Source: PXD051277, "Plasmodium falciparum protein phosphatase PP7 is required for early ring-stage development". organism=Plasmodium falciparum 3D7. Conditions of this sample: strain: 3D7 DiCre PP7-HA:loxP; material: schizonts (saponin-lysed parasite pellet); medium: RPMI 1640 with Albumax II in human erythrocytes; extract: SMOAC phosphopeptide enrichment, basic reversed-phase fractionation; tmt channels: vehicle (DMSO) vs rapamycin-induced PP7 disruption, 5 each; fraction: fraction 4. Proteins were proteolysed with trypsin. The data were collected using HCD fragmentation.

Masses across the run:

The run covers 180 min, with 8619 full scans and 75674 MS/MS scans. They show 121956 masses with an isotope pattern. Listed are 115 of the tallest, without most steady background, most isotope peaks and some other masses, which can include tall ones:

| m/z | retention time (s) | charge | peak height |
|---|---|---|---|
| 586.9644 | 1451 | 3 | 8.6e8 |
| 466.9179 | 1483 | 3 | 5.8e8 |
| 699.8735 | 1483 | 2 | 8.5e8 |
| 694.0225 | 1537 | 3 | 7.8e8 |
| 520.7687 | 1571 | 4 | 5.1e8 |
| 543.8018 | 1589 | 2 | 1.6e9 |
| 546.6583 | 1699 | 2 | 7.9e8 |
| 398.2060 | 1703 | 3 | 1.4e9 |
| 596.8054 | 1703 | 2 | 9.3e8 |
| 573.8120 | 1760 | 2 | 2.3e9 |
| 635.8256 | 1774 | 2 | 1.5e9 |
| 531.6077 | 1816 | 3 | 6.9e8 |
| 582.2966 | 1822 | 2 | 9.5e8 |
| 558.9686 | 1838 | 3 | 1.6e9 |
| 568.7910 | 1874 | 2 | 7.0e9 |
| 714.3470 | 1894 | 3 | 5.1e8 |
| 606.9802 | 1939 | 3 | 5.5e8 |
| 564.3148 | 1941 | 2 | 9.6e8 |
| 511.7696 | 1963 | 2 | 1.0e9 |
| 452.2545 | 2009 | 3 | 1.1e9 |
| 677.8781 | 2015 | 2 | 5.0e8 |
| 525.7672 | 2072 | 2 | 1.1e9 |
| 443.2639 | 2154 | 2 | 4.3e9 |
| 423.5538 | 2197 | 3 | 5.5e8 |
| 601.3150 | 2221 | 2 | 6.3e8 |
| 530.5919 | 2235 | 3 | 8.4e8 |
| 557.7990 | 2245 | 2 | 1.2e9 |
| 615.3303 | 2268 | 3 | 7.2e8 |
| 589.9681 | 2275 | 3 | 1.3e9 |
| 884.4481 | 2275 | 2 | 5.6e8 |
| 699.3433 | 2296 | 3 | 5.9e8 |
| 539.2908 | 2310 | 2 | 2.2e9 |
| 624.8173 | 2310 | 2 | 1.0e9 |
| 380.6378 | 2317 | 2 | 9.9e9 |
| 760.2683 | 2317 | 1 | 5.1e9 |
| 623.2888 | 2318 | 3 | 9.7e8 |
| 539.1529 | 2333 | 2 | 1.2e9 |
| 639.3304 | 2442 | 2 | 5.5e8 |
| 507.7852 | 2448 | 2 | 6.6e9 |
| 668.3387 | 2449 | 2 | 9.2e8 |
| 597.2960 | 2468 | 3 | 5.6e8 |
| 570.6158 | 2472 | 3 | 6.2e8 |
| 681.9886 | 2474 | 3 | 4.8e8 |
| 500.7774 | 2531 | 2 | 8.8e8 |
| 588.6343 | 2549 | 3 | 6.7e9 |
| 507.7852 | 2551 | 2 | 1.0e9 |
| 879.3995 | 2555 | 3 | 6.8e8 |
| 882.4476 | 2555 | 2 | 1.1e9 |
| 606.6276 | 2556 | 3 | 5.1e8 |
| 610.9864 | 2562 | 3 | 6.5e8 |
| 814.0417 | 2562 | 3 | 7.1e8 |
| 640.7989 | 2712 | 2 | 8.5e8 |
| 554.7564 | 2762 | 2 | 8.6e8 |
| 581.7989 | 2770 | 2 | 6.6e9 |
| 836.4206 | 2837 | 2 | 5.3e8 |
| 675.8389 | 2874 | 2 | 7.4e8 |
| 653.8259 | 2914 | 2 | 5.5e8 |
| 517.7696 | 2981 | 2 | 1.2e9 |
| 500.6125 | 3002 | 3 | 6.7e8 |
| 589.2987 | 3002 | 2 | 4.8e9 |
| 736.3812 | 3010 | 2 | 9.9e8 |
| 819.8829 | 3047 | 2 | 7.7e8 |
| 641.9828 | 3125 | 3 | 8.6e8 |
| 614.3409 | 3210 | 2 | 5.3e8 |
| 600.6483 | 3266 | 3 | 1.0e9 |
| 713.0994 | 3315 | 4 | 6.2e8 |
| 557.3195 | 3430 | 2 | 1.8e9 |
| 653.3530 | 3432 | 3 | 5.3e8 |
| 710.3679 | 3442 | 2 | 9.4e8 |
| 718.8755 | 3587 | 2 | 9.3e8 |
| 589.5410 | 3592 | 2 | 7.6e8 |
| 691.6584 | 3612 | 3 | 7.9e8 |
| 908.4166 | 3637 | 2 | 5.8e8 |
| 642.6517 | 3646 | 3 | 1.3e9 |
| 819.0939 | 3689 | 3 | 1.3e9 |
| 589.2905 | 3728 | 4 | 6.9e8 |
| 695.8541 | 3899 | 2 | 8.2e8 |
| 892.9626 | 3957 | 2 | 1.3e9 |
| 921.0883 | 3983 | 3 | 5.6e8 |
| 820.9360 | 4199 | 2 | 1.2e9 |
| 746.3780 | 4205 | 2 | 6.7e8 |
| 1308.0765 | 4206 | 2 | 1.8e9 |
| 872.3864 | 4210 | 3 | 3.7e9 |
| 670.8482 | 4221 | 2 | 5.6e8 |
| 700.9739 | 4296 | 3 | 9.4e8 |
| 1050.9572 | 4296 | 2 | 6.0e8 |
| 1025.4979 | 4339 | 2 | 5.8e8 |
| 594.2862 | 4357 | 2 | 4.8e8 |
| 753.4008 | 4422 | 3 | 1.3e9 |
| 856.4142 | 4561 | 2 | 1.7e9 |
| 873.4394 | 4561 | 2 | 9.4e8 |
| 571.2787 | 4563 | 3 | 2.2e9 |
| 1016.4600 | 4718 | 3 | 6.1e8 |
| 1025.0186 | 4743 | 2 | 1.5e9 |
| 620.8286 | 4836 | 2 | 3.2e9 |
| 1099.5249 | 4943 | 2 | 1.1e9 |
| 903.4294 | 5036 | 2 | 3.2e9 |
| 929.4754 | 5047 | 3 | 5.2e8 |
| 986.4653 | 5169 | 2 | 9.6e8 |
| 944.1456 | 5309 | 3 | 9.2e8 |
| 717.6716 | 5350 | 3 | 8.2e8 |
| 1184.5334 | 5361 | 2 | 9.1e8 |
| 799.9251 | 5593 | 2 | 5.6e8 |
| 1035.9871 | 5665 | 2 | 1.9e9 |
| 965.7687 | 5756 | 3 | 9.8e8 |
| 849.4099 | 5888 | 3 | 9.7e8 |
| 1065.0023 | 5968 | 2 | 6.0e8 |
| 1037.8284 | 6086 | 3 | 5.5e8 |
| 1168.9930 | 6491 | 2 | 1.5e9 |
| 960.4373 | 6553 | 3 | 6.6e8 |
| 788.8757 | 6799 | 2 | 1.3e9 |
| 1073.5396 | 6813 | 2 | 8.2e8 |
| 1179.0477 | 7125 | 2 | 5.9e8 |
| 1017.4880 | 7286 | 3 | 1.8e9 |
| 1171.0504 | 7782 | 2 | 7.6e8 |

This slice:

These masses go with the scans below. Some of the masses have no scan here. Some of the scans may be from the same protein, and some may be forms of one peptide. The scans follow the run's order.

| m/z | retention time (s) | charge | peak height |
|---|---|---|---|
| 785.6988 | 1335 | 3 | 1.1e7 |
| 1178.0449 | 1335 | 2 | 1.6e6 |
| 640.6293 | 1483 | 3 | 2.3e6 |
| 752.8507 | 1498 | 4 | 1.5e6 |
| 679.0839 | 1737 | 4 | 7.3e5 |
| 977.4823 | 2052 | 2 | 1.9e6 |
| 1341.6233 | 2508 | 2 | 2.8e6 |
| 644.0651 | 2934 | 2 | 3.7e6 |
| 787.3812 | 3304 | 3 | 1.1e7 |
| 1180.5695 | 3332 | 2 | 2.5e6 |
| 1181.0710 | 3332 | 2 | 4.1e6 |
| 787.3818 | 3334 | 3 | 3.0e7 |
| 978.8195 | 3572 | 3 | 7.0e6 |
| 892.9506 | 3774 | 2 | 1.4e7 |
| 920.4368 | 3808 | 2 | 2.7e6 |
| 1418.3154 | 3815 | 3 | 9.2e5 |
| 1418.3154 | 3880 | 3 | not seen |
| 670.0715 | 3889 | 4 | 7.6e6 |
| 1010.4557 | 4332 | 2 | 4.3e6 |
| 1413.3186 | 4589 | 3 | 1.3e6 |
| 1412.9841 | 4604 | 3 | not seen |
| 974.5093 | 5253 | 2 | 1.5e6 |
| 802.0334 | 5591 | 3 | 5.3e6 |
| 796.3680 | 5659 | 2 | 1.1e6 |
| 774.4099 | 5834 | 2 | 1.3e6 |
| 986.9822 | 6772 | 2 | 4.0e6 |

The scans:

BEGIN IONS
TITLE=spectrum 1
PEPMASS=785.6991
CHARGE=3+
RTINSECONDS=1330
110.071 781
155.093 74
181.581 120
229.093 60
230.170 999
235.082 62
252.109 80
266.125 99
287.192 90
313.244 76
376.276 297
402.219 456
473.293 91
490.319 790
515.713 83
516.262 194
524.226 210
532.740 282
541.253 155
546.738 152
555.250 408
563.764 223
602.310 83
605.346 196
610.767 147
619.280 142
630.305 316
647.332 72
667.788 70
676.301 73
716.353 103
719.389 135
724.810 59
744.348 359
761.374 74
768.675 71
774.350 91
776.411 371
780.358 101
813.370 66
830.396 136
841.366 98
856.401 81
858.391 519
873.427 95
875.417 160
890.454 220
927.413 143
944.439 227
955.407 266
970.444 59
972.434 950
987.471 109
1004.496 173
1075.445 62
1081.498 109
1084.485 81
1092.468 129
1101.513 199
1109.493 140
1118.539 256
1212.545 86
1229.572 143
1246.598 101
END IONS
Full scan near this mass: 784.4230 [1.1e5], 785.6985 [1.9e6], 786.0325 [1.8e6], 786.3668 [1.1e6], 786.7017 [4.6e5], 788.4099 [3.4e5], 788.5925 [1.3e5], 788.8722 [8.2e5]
Assignment: (tmt)-GDNNNNNHQNNNGNDNK(tmt) (confidence 0.99)
From: Aminopeptidase N (M1AAP, O96935)
Ions assigned:
y1	376.276
y2	490.319
y3	605.346
y4	719.389
y5	776.411
y6	890.454
y7	1004.496
y8	1118.539
y9	1246.598
b1	287.192
b2	402.219
b3	516.262
b4	630.305
b5	744.348
b6	858.391
b7	972.434
b8	1109.493
b8(2+)	555.250
b9(2+)	619.280
b10(2+)	676.301
y2-17	473.293
y6-17	873.427
y7-17	987.471
y8-17	1101.513
y9-17	1229.572
b6-17	841.366
b7-17	955.407
b8-17	1092.468
b8-17(2+)	546.738
b9-17(2+)	610.767
b10-17(2+)	667.788
b11-17(2+)	724.810
a4	602.310
a5	716.353
a6	830.396
a7	944.439
a8	1081.498
internal NN	229.093
internal NH	252.109
internal HQ	266.125
immonium H	110.071
intact tag	230.170

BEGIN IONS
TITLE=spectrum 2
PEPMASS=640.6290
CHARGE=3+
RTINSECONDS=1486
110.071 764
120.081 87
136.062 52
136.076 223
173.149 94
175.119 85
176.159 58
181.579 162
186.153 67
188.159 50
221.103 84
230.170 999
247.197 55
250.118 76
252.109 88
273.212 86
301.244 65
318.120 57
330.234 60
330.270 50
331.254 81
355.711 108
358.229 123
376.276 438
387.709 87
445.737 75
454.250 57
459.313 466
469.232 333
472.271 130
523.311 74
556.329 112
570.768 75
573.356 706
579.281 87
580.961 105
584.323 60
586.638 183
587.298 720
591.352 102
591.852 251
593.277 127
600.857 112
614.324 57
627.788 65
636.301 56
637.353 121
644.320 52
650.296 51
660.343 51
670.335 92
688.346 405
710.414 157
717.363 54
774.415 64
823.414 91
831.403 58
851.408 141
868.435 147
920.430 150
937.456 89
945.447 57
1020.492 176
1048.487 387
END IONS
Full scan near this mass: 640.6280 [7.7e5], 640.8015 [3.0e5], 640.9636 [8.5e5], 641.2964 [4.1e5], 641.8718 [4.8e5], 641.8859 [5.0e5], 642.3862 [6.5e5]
Assignment: (tmt)-QNDTYS(ph)QHNM(ox)K(tmt) (confidence 0.99)
From: Asparagine-rich protein (PF3D7_1455700, Q8IKS1)
Ions assigned:
y1	376.276
y2	523.311
y3	637.353
y4	774.415
y4(2+)	387.709
b1	358.229
b2	472.271
b3	587.298
b4	688.346
b5	851.408
y2-64	459.313
y3-64	573.356
y4-64	710.414
y4-64(2+)	355.711
b4-18	670.335
b6-98	920.430
b7-98	1048.487
b8-98(2+)	593.277
b9-98(2+)	650.296
a1	330.234
a5	823.414
immonium H	110.071
immonium Y	136.076
intact tag	230.170

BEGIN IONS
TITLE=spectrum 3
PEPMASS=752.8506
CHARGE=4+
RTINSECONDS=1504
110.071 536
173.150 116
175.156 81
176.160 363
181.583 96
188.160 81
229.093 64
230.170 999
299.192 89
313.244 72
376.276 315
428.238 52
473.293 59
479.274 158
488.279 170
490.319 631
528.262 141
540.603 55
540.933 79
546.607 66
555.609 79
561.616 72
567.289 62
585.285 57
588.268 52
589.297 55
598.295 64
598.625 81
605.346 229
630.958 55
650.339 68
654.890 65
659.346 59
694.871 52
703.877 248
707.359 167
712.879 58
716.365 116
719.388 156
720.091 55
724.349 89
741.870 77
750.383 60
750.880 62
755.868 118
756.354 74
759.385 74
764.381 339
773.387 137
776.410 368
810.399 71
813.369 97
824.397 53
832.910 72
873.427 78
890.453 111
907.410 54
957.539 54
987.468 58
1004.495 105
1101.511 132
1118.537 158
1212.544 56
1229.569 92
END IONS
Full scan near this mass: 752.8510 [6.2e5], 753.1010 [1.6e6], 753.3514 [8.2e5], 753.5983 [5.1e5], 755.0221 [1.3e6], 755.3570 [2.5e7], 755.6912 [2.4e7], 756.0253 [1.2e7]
Compared with scan 1, this peptide measures about 653.30 Da heavier. The peaks in common include scan 1's y1, y2, y3, y4, y5, y6, y7 and y8.
Assignment: (tmt)-S(ph)EK(tmt)GDNNNNNHQNNNGNDNK(tmt) (confidence 0.99)
From: Aminopeptidase N (M1AAP, O96935)
Ions assigned:
y1	376.276
y2	490.319
y3	605.346
y4	719.388
y5	776.410
y6	890.453
y7	1004.495
y8	1118.537
b5(2+)	528.262
b6(2+)	585.285
b9(2+)	756.354
b10(2+)	813.369
b11(3+)	588.268
b12(3+)	630.958
y2-17	473.293
y5-17	759.385
y6-17	873.427
y7-17	987.468
y8-17	1101.511
y9-17	1229.569
b2-98	428.238
b5-98	957.539
b5-98(2+)	479.274
b8-98(2+)	650.339
b9-98(2+)	707.359
b10-98(2+)	764.381
b11-98(2+)	832.910
internal NN	229.093
immonium H	110.071
intact tag	230.170

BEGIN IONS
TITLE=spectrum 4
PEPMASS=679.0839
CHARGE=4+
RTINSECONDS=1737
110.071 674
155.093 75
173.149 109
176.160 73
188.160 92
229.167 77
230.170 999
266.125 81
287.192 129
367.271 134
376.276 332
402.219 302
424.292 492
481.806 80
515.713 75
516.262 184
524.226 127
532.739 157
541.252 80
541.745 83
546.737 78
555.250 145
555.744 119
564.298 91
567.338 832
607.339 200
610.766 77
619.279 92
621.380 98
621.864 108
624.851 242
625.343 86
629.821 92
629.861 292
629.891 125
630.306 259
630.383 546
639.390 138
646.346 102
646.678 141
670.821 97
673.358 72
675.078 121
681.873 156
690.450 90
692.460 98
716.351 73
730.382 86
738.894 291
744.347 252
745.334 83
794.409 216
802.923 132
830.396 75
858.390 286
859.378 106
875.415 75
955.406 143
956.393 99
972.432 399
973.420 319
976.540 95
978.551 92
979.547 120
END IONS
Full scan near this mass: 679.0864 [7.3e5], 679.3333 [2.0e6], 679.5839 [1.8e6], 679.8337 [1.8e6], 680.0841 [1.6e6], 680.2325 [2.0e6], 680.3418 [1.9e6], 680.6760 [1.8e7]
Relative to scan 1, the neutral mass is about 358.23 Da heavier. Recurring here: that scan's b3, b4, b5, b6, b7, b8(2+), b9(2+) and y1.
Assignment: (tmt)-GDNNNNNHQNNN(deam)GNDNK(tmt)K(tmt) (confidence 0.95)
From: Aminopeptidase N (M1AAP, O96935)
Ions assigned:
y1	376.276
y2(2+)	367.271
y3(2+)	424.292
y4(2+)	481.806
y6(2+)	567.338
y7(2+)	624.851
y8(2+)	681.873
y9(2+)	738.894
y10(2+)	802.923
b1	287.192
b2	402.219
b3	516.262
b4	630.306
b5	744.347
b6	858.390
b7	972.432
b8(2+)	555.250
b9(2+)	619.279
y8-17(2+)	673.358
y9-17(2+)	730.382
y10-17(2+)	794.409
b7-17	955.406
b8-17(2+)	546.737
b9-17(2+)	610.766
a5	716.351
a6	830.396
internal HQ	266.125
immonium H	110.071
intact tag	230.170

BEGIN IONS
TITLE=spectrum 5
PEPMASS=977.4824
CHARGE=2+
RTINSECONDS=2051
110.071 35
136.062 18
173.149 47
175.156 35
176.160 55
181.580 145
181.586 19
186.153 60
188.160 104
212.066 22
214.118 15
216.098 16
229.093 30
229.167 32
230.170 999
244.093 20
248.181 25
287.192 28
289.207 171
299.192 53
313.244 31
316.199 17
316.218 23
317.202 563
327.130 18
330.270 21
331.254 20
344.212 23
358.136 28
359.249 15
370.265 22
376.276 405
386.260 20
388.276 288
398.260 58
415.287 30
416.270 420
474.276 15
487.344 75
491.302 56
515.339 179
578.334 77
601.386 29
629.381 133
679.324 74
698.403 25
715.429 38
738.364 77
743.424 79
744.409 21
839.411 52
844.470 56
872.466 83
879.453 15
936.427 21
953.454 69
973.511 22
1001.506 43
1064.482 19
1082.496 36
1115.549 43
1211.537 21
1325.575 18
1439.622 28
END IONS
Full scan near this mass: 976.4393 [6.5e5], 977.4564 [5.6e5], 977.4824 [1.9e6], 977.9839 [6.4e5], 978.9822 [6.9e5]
Assignment: (tmt)-SVVNNEENTC(cam)SDK(tmt) (confidence 0.99)
From: Aminopeptidase N (M1AAP, O96935)
Ions assigned:
y1	376.276
y2	491.302
y3	578.334
y4	738.364
y5	839.411
y6	953.454
y7	1082.496
y8	1211.537
y9	1325.575
y10	1439.622
b1	317.202
b2	416.270
b3	515.339
b4	629.381
b5	743.424
b6	872.466
b7	1001.506
b8	1115.549
y1-17	359.249
y2-17	474.276
y6-17	936.427
y7-18	1064.482
b2-18	398.260
a1	289.207
a2	388.276
a3	487.344
a4	601.386
a5	715.429
a6	844.470
a7	973.511
internal VN	214.118
internal NT	216.098
internal NN	229.093
internal NE	244.093
internal NNE	358.136
intact tag	230.170

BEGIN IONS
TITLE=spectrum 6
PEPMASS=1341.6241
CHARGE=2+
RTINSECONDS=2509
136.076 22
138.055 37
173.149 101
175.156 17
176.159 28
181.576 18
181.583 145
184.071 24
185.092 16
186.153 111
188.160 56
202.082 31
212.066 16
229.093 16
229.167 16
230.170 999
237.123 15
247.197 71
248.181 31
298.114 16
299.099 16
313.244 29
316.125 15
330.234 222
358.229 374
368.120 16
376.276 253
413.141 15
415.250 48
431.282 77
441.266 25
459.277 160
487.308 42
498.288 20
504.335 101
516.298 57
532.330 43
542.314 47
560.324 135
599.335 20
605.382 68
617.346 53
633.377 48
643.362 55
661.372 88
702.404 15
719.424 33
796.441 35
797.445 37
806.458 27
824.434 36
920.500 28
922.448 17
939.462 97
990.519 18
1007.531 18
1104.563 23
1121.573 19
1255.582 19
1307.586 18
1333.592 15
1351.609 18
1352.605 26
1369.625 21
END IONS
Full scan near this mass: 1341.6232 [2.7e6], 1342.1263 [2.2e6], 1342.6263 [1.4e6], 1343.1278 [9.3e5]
Assignment: (tmt)-QTTTYDS(ph)NNNINSNSNTQK(tmt) (confidence 0.99)
From: Asparagine-rich protein (PF3D7_1455700, Q8IKS1)
Ions assigned:
y1	376.276
y2	504.335
y3	605.382
y4	719.424
y5	806.458
y6	920.500
y7	1007.531
y8	1121.573
b1	358.229
b2	459.277
b3	560.324
b4	661.372
b5	824.434
b6	939.462
y2-17	487.308
y4-17	702.404
b2-18	441.266
b3-18	542.314
b4-18	643.362
a1	330.234
a2	431.282
a3	532.330
a4	633.377
a5	796.441
internal NS-18	184.071
internal NS	202.082
internal NN	229.093
internal NSN-18	298.114
internal NSN	316.125
immonium Y	136.076
intact tag	230.170

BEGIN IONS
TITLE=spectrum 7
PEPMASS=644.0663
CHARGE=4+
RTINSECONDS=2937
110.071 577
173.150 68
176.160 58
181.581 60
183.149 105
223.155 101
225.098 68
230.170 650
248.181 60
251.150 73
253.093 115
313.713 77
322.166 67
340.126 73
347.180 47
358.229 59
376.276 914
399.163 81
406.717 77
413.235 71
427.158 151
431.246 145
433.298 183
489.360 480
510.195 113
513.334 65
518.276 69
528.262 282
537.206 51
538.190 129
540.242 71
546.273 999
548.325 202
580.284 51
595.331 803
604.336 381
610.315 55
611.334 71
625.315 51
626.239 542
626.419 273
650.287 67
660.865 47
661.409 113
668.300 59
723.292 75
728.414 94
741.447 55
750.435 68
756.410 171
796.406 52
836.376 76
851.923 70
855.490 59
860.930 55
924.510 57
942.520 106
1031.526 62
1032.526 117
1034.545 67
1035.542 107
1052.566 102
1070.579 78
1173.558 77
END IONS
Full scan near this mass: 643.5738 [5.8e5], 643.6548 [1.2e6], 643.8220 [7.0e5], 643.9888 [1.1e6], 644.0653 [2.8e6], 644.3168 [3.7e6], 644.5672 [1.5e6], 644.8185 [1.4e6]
Assignment: (tmt)-SNDPIQS(ph)SDHIQSNDHIK(tmt) (confidence 0.55) or (tmt)-SNDPIQSS(ph)DHIQSNDHIK(tmt) (confidence 0.40)
Localization is not certain.
From: GYF domain-containing protein, putative (PF3D7_1312100, Q8IEK0)
Ions assigned, taking the likeliest candidate:
y1	376.276
y2	489.360
y3	626.419
y3(2+)	313.713
y4	741.447
y5	855.490
y6	942.520
y7	1070.579
y9(2+)	660.865
b2	431.246
b3	546.273
b5	756.410
y6-18	924.510
y7-18	1052.566
y12-98(2+)	796.406
b2-18	413.235
b3-18	528.262
b4-18	625.315
a3	518.276
a5	728.414
internal HI-28	223.155
internal DH-28	225.098
internal HI	251.150
internal DH	253.093
internal SDH	340.126
immonium H	110.071
intact tag	230.170

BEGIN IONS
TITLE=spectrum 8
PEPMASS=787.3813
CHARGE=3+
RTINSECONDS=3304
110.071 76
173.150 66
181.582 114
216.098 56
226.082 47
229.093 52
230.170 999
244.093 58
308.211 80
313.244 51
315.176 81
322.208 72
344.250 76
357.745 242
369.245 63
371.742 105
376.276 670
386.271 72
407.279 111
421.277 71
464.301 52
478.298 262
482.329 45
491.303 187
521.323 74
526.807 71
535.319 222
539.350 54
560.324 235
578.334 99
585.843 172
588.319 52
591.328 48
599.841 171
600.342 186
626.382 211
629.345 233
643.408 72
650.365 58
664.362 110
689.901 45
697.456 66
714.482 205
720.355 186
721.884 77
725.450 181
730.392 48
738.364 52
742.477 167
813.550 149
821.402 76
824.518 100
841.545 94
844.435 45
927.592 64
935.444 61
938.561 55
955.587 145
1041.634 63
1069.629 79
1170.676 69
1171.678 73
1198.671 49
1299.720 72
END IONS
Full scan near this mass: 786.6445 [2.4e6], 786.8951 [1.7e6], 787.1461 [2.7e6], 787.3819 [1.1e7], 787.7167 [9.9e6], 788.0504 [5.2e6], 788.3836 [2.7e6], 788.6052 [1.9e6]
Compared with scan 5, this peptide measures about 406.17 Da heavier. Shared peaks include scan 5's y1, y2, y3 and y4.
Assignment: (tmt)-RLGSVVNNEENT(ph)C(cam)SDK(tmt) (confidence 0.75) or (tmt)-RLGSVVNNEENTC(cam)S(ph)DK(tmt) (confidence 0.20)
Localization is not certain.
From: Aminopeptidase N (M1AAP, O96935)
Ions assigned, taking the likeliest candidate:
y1	376.276
y2	491.303
y3	578.334
y4	738.364
b1	386.271
b4	643.408
b4(2+)	322.208
b5	742.477
b5(2+)	371.742
b6	841.545
b6(2+)	421.277
b7	955.587
b7(2+)	478.298
b8	1069.629
b8(2+)	535.319
b9	1198.671
b9(2+)	599.841
b10(2+)	664.362
y3-18	560.324
y4-18	720.355
y5-98	821.402
y6-98	935.444
b2-17	482.329
b3-17	539.350
b4-17	626.382
b5-17	725.450
b6-17	824.518
b7-17	938.561
b8-17(2+)	526.807
b9-17(2+)	591.328
a5	714.482
a6	813.550
a7	927.592
a8	1041.634
a9	1170.676
internal NE-28	216.098
internal NE-18	226.082
internal NN	229.093
internal NE	244.093
intact tag	230.170
b9(2+)+i	600.342
a9+i	1171.678

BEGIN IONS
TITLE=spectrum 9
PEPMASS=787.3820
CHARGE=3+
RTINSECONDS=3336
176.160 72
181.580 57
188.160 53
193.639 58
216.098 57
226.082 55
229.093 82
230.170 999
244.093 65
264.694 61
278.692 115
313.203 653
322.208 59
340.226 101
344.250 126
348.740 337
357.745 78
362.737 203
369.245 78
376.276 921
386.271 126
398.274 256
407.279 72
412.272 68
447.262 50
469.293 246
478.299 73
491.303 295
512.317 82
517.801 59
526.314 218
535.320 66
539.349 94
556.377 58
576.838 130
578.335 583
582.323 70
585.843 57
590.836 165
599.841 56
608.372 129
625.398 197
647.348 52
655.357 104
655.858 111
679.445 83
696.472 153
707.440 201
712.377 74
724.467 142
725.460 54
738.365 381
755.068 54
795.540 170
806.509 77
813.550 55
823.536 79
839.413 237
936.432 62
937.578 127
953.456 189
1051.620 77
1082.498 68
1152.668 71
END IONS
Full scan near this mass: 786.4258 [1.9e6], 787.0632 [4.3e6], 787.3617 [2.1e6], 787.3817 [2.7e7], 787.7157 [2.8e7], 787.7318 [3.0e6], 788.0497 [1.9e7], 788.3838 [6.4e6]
Relative to scan 5, this peptide measures about 406.17 Da heavier. Shared peaks include that scan's y1, y2, y3, y4, y5, y6 and y7.
Assignment: (tmt)-RLGS(ph)VVNNEENTC(cam)SDK(tmt) (confidence 0.99)
From: Aminopeptidase N (M1AAP, O96935)
Ions assigned:
y1	376.276
y2	491.303
y3	578.335
y4	738.365
y5	839.413
y6	953.456
y7	1082.498
b1	386.271
b1(2+)	193.639
b3	556.377
b3(2+)	278.692
y6-17	936.432
b3-17	539.349
b4-98	625.398
b4-98(2+)	313.203
b5-98	724.467
b5-98(2+)	362.737
b6-98	823.536
b6-98(2+)	412.272
b7-98	937.578
b7-98(2+)	469.293
b8-98	1051.620
b8-98(2+)	526.314
b9-98(2+)	590.836
b10-98(2+)	655.357
b11-98(2+)	712.377
internal NT	216.098
internal NE-18	226.082
internal NN	229.093
internal NE	244.093
intact tag	230.170
b10-98(2+)+i	655.858

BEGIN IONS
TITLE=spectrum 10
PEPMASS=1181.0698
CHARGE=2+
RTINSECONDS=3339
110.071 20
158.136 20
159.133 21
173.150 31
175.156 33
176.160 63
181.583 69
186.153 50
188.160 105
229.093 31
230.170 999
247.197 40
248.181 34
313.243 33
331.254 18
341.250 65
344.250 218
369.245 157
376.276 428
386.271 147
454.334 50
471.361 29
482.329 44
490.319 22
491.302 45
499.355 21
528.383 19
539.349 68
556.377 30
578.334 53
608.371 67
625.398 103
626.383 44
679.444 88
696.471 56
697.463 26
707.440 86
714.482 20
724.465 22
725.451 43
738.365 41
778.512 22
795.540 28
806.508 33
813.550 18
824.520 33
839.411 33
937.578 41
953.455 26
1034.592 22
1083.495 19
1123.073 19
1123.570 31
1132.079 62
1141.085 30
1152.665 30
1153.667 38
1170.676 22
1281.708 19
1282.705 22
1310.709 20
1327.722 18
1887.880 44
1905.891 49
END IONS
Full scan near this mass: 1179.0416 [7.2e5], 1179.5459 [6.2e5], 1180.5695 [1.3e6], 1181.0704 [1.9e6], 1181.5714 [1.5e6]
Assignment: (tmt)-RLGS(ph)VVNNEENTC(cam)SDK(tmt) at M+1 (confidence 0.90) or (tmt)-RLGSVVNNEENT(ph)C(cam)SDK(tmt) at M+1 (confidence 0.05)
Localization is not certain.
From: Aminopeptidase N (M1AAP, O96935)
Ions assigned, taking the likeliest candidate:
y1	376.276
y2	491.302
y3	578.334
y4	738.365
y5	839.411
y6	953.455
b1	386.271
b2	499.355
b3	556.377
b2-17	482.329
b3-17	539.349
b4-98	625.398
b5-98	724.465
b7-98	937.578
a2	471.361
a3	528.383
intact tag	230.170

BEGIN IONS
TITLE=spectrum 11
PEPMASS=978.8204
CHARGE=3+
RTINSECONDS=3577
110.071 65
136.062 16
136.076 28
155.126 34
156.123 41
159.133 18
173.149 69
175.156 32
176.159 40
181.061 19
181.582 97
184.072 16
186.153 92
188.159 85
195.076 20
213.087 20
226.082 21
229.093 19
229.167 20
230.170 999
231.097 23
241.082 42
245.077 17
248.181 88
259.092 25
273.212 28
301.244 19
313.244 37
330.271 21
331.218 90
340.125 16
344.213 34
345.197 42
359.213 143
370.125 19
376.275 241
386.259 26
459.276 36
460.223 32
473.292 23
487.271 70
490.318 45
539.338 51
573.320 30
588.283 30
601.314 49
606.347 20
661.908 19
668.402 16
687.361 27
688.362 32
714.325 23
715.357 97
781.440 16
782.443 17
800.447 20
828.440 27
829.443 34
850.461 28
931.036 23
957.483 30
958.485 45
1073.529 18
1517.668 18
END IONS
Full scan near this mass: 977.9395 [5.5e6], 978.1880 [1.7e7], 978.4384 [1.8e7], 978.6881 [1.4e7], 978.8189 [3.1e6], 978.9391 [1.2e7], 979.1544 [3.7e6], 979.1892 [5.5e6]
Assignment: (tmt)-EQNNLENTNDDIK(tmt)S(ph)NQYK(tmt) (confidence 0.85) or (tmt)-EQNNLENT(ph)NDDIK(tmt)SNQYK(tmt) (confidence 0.10)
Localization is not certain.
From: GYF domain-containing protein, putative (PF3D7_1312100, Q8IEK0)
Ions assigned, taking the likeliest candidate:
y1	376.275
y2	539.338
y4	781.440
b1	359.213
b2	487.271
b3	601.314
b4	715.357
b5	828.440
b6	957.483
y5-98	850.461
a1	331.218
a2	459.276
a3	573.320
a4	687.361
a5	800.447
immonium Y	136.076
intact tag	230.170

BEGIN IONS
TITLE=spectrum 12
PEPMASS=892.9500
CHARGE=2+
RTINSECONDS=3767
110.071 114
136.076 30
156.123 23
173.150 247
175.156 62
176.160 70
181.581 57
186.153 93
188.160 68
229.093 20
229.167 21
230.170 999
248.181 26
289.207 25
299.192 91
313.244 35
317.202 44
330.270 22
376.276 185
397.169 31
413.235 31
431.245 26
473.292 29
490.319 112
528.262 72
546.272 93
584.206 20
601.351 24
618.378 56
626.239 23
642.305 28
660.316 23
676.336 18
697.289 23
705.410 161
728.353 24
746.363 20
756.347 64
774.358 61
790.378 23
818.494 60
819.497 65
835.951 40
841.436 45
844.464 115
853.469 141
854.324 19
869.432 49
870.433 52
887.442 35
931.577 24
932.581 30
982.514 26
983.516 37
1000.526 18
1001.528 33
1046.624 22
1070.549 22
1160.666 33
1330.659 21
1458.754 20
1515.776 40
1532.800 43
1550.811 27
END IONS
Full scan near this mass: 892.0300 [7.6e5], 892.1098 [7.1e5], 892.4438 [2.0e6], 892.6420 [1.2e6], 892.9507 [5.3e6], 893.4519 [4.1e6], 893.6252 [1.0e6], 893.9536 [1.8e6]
Assignment: (tmt)-S(ph)NDNNLLSQNK(tmt) (confidence 0.99)
From: GYF domain-containing protein, putative (PF3D7_1312100, Q8IEK0)
Ions assigned:
y1	376.276
y2	490.319
y3	618.378
y4	705.410
y5	818.494
y6	931.577
b1	397.169
b3	626.239
b5	854.324
y2-17	473.292
y3-17	601.351
b2-98	413.235
b3-98	528.262
b4-98	642.305
b5-98	756.347
b6-98	869.432
b7-98	982.514
intact tag	230.170
b6-98+i	870.433

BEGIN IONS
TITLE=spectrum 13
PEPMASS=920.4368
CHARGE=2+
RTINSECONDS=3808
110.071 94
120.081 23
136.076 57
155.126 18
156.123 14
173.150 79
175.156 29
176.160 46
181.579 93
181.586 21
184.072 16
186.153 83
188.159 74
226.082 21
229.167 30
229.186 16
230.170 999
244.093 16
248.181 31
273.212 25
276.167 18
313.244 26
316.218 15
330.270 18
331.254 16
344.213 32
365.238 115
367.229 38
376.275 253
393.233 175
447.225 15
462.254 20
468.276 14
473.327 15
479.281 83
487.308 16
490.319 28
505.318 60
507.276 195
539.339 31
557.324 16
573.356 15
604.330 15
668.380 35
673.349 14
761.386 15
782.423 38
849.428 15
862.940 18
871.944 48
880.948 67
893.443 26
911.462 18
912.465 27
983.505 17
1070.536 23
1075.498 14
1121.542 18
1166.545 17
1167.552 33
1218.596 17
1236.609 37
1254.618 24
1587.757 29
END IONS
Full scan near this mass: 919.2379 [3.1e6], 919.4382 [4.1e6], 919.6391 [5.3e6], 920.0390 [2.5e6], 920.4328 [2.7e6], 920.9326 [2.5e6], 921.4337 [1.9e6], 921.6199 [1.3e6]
Assignment: (tmt)-YNPS(ph)SAENYEK(tmt) (confidence 0.60) or (tmt)-YNPSS(ph)AENYEK(tmt) (confidence 0.30)
Localization is not certain.
From: GYF domain-containing protein, putative (PF3D7_1312100, Q8IEK0)
Ions assigned, taking the likeliest candidate:
y1	376.275
y2	505.318
y3	668.380
y4	782.423
y5	911.462
b1	393.233
b2	507.276
b3	604.330
y2-18	487.308
b4-98	673.349
a1	365.238
a2	479.281
immonium Y	136.076
intact tag	230.170

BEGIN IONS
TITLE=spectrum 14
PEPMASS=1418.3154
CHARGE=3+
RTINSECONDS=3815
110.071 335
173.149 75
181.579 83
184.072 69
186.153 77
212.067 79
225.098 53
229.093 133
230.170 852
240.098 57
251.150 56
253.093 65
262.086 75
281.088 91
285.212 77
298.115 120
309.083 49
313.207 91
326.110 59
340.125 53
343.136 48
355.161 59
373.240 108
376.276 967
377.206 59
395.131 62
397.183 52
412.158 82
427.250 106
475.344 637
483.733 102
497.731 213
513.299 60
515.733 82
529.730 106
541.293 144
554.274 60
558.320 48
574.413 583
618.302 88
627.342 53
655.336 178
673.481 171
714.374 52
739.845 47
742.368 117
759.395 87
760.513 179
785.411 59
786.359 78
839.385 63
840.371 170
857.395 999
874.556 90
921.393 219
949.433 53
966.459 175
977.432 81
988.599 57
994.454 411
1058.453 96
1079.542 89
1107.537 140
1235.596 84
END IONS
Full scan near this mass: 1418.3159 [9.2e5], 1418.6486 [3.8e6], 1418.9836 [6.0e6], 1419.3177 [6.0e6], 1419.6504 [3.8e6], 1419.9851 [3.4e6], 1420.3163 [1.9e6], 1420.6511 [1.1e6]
Assignment: (tmt)-M(ox)NNNSDHLQQNGVM(ox)NLNS(ph)NNVENNNNNNSVVVK(tmt) (confidence 0.90)
From: Aminopeptidase N (M1AAP, O96935)
Ions assigned:
y1	376.276
y2	475.344
y3	574.413
y4	673.481
y5	760.513
y6	874.556
y7	988.599
b1	377.206
b6	921.393
b7	1058.453
b7(2+)	529.730
y11-17(2+)	714.374
b2-64	427.250
b3-64	541.293
b4-64	655.336
b5-64	742.368
b6-64	857.395
b7-64	994.454
b8-64	1107.537
b9-64	1235.596
internal SDH	340.125
internal NNN	343.136
internal LNS(ph)	395.131
immonium H	110.071
intact tag	230.170

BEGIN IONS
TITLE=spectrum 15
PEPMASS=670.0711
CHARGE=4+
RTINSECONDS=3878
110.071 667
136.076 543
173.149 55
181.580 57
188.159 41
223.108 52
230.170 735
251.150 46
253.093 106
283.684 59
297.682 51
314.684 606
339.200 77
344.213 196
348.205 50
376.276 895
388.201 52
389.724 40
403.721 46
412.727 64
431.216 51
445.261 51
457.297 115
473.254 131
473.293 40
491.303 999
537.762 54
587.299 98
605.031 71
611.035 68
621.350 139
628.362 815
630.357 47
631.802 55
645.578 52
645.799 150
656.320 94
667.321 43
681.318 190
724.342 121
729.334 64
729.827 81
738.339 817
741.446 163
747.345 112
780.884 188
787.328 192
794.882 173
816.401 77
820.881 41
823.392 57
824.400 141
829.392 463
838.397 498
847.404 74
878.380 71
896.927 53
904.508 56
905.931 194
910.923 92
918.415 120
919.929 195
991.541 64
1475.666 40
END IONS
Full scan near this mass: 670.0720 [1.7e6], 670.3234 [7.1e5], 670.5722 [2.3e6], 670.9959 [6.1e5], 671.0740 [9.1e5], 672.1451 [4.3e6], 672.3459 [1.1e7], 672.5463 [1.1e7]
Assignment: (tmt)-NENS(ph)FDRSEANISYIHDK(tmt) (confidence 0.98)
From: GYF domain-containing protein, putative (PF3D7_1312100, Q8IEK0)
Ions assigned:
y1	376.276
y2	491.303
y3	628.362
y3(2+)	314.684
y4	741.446
y5	904.508
y6	991.541
b1	344.213
b2	473.254
b3	587.299
b11(2+)	787.328
y2-18	473.293
b4-98	656.320
b6-98	918.415
b7-98(2+)	537.762
b9-98(2+)	645.799
b10-98(2+)	681.318
b11-98	1475.666
b11-98(2+)	738.339
b12-98(2+)	794.882
b13-98(2+)	838.397
b13-18(2+)	878.380
b14-98(2+)	919.929
a2	445.261
precursor-98(4+)	645.578
internal IH	251.150
internal HD	253.093
immonium H	110.071
immonium Y	136.076
intact tag	230.170

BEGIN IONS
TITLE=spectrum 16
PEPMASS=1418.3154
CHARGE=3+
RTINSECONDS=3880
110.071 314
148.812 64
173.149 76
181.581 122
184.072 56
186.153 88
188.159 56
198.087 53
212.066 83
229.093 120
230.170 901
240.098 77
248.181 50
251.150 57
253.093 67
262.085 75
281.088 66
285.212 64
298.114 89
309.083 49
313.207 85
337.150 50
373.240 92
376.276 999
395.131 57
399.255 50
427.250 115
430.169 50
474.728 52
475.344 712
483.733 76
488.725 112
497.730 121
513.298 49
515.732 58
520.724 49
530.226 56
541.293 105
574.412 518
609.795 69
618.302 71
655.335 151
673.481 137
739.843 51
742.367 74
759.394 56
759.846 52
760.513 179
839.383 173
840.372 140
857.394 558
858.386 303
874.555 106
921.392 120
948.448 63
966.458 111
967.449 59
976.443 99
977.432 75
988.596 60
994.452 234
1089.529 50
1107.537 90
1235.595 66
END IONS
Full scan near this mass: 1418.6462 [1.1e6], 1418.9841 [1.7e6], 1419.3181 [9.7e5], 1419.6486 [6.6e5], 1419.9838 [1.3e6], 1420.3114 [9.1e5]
Assignment: (tmt)-M(ox)NNNS(ph)DHLQQNGVM(ox)NLNSNNVENNNNNNSVVVK(tmt) (confidence 0.45) or (tmt)-M(ox)NNNSDHLQQNGVM(ox)NLNS(ph)NNVENNNNNNSVVVK(tmt) (confidence 0.45)
Localization is not certain.
From: Aminopeptidase N (M1AAP, O96935)
Ions assigned, taking the likeliest candidate:
y1	376.276
y2	475.344
y3	574.412
y4	673.481
y5	760.513
y6	874.555
y7	988.596
b2-64	427.250
b3-64	541.293
b4-64	655.335
b7-98(2+)	520.724
internal NSNN	430.169
immonium H	110.071
intact tag	230.170

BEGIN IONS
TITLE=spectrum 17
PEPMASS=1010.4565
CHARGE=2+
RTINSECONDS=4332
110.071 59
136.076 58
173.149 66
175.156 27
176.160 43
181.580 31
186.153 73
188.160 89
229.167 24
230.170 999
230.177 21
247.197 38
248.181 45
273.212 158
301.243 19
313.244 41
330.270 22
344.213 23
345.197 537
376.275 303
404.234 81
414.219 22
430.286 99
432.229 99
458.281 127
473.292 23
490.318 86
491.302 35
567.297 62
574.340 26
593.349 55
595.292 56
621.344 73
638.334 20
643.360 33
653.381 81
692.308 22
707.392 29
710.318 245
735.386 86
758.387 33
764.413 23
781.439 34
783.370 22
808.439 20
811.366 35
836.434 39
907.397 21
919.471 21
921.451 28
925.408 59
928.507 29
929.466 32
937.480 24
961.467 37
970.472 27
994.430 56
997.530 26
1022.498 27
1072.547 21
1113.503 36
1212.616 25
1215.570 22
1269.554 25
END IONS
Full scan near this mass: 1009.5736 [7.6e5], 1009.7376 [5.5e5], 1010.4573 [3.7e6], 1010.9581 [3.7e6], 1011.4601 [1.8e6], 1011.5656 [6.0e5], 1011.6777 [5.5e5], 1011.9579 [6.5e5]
Assignment: (tmt)-DIYNTTYDS(ph)M(ox)DK(tmt) (confidence 0.95)
From: GYF domain-containing protein, putative (PF3D7_1312100, Q8IEK0)
Ions assigned:
y1	376.275
y2	491.302
y3	638.334
b1	345.197
b2	458.281
b3	621.344
b4	735.386
b5	836.434
b6	937.480
b8	1215.570
y2-18	473.292
y3-64	574.340
b6-18	919.471
a2	430.286
a3	593.349
a4	707.392
a5	808.439
precursor-98(2+)	961.467
immonium Y	136.076
intact tag	230.170

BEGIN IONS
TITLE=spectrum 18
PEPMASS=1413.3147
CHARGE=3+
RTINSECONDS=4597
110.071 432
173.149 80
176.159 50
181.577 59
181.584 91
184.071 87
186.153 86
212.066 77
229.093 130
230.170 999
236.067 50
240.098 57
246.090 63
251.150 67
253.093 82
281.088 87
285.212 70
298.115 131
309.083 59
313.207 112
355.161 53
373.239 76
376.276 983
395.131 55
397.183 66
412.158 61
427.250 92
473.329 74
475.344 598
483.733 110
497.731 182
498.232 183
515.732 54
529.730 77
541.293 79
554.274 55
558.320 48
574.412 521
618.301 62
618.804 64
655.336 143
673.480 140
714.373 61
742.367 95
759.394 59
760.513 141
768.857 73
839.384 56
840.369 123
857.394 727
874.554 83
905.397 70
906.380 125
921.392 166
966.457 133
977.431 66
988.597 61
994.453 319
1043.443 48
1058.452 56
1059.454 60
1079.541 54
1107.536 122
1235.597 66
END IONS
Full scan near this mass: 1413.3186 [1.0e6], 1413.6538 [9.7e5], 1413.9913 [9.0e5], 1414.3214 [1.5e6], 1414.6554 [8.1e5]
Assignment: (tmt)-M(ox)NNNSDHLQQN(deam)GVMNLNS(ph)NNVENNNNNNSVVVK(tmt) (confidence 0.35) or (tmt)-M(ox)NNNSDHLQQNGVMNLN(deam)S(ph)NNVENNNNNNSVVVK(tmt) (confidence 0.05) or (tmt)-M(ox)NNNSDHLQQNGVMNLNS(ph)N(deam)NVENNNNNNSVVVK(tmt) (confidence 0.05) or (tmt)-M(ox)NNNSDHLQQNGVMNLNS(ph)NN(deam)VENNNNNNSVVVK(tmt) (confidence 0.05)
From: Aminopeptidase N (M1AAP, O96935), if the peptide is right
Ions assigned, taking the likeliest candidate:
y1	376.276
y2	475.344
y3	574.412
y4	673.480
y5	760.513
y6	874.554
y7	988.597
b6	921.392
b7	1058.452
b7(2+)	529.730
y11-17(2+)	714.373
b2-64	427.250
b3-64	541.293
b4-64	655.336
b5-64	742.367
b6-64	857.394
b7-64	994.453
b8-64	1107.536
b9-64	1235.597
internal LNS(ph)	395.131
immonium H	110.071
intact tag	230.170
b7+i	1059.454

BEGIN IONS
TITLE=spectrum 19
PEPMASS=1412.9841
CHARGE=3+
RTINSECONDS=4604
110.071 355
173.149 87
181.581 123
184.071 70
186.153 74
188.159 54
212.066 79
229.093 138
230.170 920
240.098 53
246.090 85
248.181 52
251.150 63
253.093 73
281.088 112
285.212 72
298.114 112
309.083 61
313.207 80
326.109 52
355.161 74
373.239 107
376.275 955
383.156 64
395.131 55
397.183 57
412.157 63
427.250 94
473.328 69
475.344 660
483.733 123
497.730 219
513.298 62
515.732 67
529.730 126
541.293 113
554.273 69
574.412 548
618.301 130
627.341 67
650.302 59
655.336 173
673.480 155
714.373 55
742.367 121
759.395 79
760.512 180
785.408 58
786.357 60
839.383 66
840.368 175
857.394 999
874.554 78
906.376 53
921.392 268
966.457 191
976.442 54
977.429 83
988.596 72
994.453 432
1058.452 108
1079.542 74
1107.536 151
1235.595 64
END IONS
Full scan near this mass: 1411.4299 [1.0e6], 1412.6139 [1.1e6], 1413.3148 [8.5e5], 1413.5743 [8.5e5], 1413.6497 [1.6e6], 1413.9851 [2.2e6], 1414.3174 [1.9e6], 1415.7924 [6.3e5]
Compared with scan 14, the neutral mass is about 15.99 Da lighter. The peaks in common include that scan's b7(2+), y1, y2, y3, y4, y5, y6 and y7.
Assignment: (tmt)-M(ox)NNNSDHLQQNGVMNLNS(ph)NNVENNNNNNSVVVK(tmt) (confidence 0.90)
From: Aminopeptidase N (M1AAP, O96935)
Ions assigned:
y1	376.275
y2	475.344
y3	574.412
y4	673.480
y5	760.512
y6	874.554
y7	988.596
b6	921.392
b7	1058.452
b7(2+)	529.730
b9(2+)	650.302
y11-17(2+)	714.373
b2-64	427.250
b3-64	541.293
b4-64	655.336
b5-64	742.367
b6-64	857.394
b7-64	994.453
b8-64	1107.536
b9-64	1235.595
internal LNS(ph)	395.131
immonium H	110.071
intact tag	230.170

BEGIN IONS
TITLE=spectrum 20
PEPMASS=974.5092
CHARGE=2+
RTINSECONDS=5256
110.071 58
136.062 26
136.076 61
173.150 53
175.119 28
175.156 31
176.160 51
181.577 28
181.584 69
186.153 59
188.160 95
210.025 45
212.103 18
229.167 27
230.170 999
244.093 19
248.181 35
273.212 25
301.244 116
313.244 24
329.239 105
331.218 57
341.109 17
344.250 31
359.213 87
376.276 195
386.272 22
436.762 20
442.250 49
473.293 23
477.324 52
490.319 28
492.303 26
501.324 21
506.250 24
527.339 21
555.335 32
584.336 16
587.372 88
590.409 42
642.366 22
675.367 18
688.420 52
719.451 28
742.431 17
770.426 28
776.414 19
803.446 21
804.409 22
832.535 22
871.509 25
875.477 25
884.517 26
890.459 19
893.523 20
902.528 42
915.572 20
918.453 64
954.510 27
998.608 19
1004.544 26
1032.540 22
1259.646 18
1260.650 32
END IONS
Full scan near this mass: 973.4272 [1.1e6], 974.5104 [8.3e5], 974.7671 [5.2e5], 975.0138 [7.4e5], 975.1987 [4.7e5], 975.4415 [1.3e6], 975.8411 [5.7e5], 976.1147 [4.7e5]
Assignment: (tmt)-EM(ox)ISQTT(ph)LELTK(tmt) (confidence 0.55) or (tmt)-EM(ox)IS(ph)QTTLELTK(tmt) (confidence 0.25) or (tmt)-EM(ox)ISQT(ph)TLELTK(tmt) (confidence 0.15)
Localization is not certain.
From: Aminopeptidase N (M1AAP, O96935)
Ions assigned, taking the likeliest candidate:
y1	376.276
y2	477.324
y3	590.409
y4	719.451
y5	832.535
b1	359.213
b2	506.250
y6-98	915.572
b2-64	442.250
b3-64	555.335
b4-64	642.366
b5-64	770.426
b6-17	918.453
a1	331.218
intact tag	230.170

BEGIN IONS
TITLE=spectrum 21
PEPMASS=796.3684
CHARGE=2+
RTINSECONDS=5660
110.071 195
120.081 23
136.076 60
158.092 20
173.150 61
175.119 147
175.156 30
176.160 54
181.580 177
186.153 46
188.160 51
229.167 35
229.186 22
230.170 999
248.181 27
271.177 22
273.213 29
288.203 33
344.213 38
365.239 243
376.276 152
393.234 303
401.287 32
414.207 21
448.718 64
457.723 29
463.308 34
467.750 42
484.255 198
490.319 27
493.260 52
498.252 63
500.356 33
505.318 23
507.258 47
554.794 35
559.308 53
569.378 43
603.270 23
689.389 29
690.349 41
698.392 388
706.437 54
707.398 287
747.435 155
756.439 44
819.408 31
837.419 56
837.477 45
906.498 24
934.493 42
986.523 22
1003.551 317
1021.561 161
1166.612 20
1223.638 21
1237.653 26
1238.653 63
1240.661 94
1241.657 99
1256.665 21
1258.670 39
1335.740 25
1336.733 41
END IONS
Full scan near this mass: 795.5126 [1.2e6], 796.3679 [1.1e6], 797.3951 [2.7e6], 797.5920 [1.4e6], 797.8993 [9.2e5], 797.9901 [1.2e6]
Assignment: (tmt)-YPS(ph)MHS(ph)VILR (confidence 0.99)
From: Asparagine-rich protein (PF3D7_1455700, Q8IKS1)
Ions assigned:
y1	175.119
y2	288.203
y3	401.287
y4	500.356
b1	393.234
y1-17	158.092
y2-17	271.177
y5-98	569.378
y6-98	706.437
y7-98	837.477
b3-98	559.308
b4-98	690.349
b5-98(2+)	414.207
a1	365.239
immonium H	110.071
immonium Y	136.076
intact tag	230.170

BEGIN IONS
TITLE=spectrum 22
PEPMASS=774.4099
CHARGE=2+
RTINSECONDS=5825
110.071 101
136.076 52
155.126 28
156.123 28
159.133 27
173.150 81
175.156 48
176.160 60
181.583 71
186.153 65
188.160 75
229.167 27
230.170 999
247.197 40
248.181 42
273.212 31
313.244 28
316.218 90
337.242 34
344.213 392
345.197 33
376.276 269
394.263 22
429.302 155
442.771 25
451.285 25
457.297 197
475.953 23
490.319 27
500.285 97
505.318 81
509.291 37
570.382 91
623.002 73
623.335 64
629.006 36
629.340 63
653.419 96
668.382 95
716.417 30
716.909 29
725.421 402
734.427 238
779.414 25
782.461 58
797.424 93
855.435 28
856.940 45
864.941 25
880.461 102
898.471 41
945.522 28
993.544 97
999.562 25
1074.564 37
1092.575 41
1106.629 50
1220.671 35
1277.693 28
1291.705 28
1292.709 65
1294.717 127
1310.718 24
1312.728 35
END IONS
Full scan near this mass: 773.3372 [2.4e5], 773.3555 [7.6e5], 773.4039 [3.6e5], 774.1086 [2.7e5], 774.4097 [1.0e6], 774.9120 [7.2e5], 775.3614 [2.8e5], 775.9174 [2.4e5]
Assignment: (tmt)-NILT(ph)EYEK(tmt) (confidence 0.55)
From: Asparagine-rich protein (PF3D7_1455700, Q8IKS1), if the peptide is right
Ions assigned:
y1	376.276
y2	505.318
y3	668.382
y4	797.424
b1	344.213
b2	457.297
b3	570.382
y4-18	779.414
y5-98	880.461
y6-98	993.544
y7-98	1106.629
b4-98	653.419
b5-98	782.461
b6-98	945.522
b7-98	1074.564
a1	316.218
a2	429.302
precursor-98(2+)	725.421
immonium Y	136.076
intact tag	230.170

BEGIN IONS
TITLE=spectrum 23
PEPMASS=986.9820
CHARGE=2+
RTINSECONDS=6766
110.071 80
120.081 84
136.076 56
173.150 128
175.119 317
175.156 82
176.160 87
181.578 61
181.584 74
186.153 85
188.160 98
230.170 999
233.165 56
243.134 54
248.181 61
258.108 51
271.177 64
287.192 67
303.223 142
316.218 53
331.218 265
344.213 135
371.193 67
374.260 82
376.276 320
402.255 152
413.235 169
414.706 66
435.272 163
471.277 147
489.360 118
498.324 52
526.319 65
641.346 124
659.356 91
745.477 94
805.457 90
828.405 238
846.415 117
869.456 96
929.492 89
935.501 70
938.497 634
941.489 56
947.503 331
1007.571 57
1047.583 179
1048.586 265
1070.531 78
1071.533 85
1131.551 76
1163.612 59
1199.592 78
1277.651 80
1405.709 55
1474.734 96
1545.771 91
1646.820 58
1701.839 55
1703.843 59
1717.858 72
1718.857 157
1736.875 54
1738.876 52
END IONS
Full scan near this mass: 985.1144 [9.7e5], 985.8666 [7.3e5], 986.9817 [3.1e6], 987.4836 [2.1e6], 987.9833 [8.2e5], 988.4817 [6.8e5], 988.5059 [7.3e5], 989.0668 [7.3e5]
Assignment: (tmt)-TAS(ph)QNDIEQIEFLR (confidence 0.99)
From: Asparagine-rich protein (PF3D7_1455700, Q8IKS1)
Ions assigned:
y1	175.119
y3	435.272
y6	805.457
y8	1047.583
b1	331.218
b2	402.255
y2-17	271.177
b3-98	471.277
b6-98	828.405
b7-98	941.489
b8-98	1070.531
a1	303.223
a2	374.260
internal IEQ	371.193
immonium F	120.081
intact tag	230.170
b8-98+i	1071.533

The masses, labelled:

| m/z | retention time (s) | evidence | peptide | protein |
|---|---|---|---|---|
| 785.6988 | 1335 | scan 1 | (tmt)-GDNNNNNHQNNNGNDNK(tmt) | M1AAP |
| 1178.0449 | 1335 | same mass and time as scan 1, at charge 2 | (tmt)-GDNNNNNHQNNNGNDNK(tmt) | M1AAP |
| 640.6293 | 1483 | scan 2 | (tmt)-QNDTYS(ph)QHNM(ox)K(tmt) | Asparagine-rich protein (Q8IKS1) |
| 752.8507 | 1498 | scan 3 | (tmt)-S(ph)EK(tmt)GDNNNNNHQNNNGNDNK(tmt) | M1AAP |
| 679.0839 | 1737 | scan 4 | (tmt)-GDNNNNNHQNNN(deam)GNDNK(tmt)K(tmt) | M1AAP |
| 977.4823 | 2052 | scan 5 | (tmt)-SVVNNEENTC(cam)SDK(tmt) | M1AAP |
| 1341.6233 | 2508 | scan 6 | (tmt)-QTTTYDS(ph)NNNINSNSNTQK(tmt) | Asparagine-rich protein (Q8IKS1) |
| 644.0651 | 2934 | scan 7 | (tmt)-SNDPIQS(ph)SDHIQSNDHIK(tmt) (site uncertain) | GYF domain-containing protein, putative (Q8IEK0) |
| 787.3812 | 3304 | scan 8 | (tmt)-RLGSVVNNEENT(ph)C(cam)SDK(tmt) (site uncertain) | M1AAP |
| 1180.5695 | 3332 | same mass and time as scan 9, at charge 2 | (tmt)-RLGS(ph)VVNNEENTC(cam)SDK(tmt) | M1AAP |
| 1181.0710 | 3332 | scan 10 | (tmt)-RLGS(ph)VVNNEENTC(cam)SDK(tmt) at M+1 (site uncertain) | M1AAP |
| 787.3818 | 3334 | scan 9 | (tmt)-RLGS(ph)VVNNEENTC(cam)SDK(tmt) | M1AAP |
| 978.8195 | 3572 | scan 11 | (tmt)-EQNNLENTNDDIK(tmt)S(ph)NQYK(tmt) (site uncertain) | GYF domain-containing protein, putative (Q8IEK0) |
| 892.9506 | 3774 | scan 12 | (tmt)-S(ph)NDNNLLSQNK(tmt) | GYF domain-containing protein, putative (Q8IEK0) |
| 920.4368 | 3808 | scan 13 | (tmt)-YNPS(ph)SAENYEK(tmt) (site uncertain) | GYF domain-containing protein, putative (Q8IEK0) |
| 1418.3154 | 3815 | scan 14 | (tmt)-M(ox)NNNSDHLQQNGVM(ox)NLNS(ph)NNVENNNNNNSVVVK(tmt) | M1AAP |
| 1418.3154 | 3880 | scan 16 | (tmt)-M(ox)NNNS(ph)DHLQQNGVM(ox)NLNSNNVENNNNNNSVVVK(tmt) (site uncertain) | M1AAP |
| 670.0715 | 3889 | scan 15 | (tmt)-NENS(ph)FDRSEANISYIHDK(tmt) | GYF domain-containing protein, putative (Q8IEK0) |
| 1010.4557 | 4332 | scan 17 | (tmt)-DIYNTTYDS(ph)M(ox)DK(tmt) | GYF domain-containing protein, putative (Q8IEK0) |
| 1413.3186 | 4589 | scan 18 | (tmt)-M(ox)NNNSDHLQQN(deam)GVMNLNS(ph)NNVENNNNNNSVVVK(tmt) (only a guess) | M1AAP, if the peptide is right |
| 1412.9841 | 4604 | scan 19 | (tmt)-M(ox)NNNSDHLQQNGVMNLNS(ph)NNVENNNNNNSVVVK(tmt) | M1AAP |
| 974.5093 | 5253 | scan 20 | (tmt)-EM(ox)ISQTT(ph)LELTK(tmt) (site uncertain) | M1AAP |
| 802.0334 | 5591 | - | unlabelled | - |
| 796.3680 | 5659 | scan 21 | (tmt)-YPS(ph)MHS(ph)VILR | Asparagine-rich protein (Q8IKS1) |
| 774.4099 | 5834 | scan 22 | (tmt)-NILT(ph)EYEK(tmt) (uncertain) | Asparagine-rich protein (Q8IKS1), if the peptide is right |
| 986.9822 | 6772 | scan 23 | (tmt)-TAS(ph)QNDIEQIEFLR | Asparagine-rich protein (Q8IKS1) |

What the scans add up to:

- Scans 1, 3, 4, 5, 8, 9, 10, 14, 16, 19 and 20: 7 peptides of Aminopeptidase N (M1AAP, O96935). These scans cover residues 107-143, 160-192 and 703-714 of its 1085 residues. Scan 18 may belong here too.
- Scans 2, 6, 21 and 23: 4 peptides of Asparagine-rich protein (PF3D7_1455700, Q8IKS1). These scans cover residues 237-247, 677-686, 763-781 and 988-1001 of its 1077 residues. Scan 22 may belong here too.
- Scans 7, 11, 12, 13, 15 and 17: 6 peptides of GYF domain-containing protein, putative (PF3D7_1312100, Q8IEK0). These scans cover residues 238-266, 511-522, 532-549, 736-753 and 920-930 of its 1333 residues.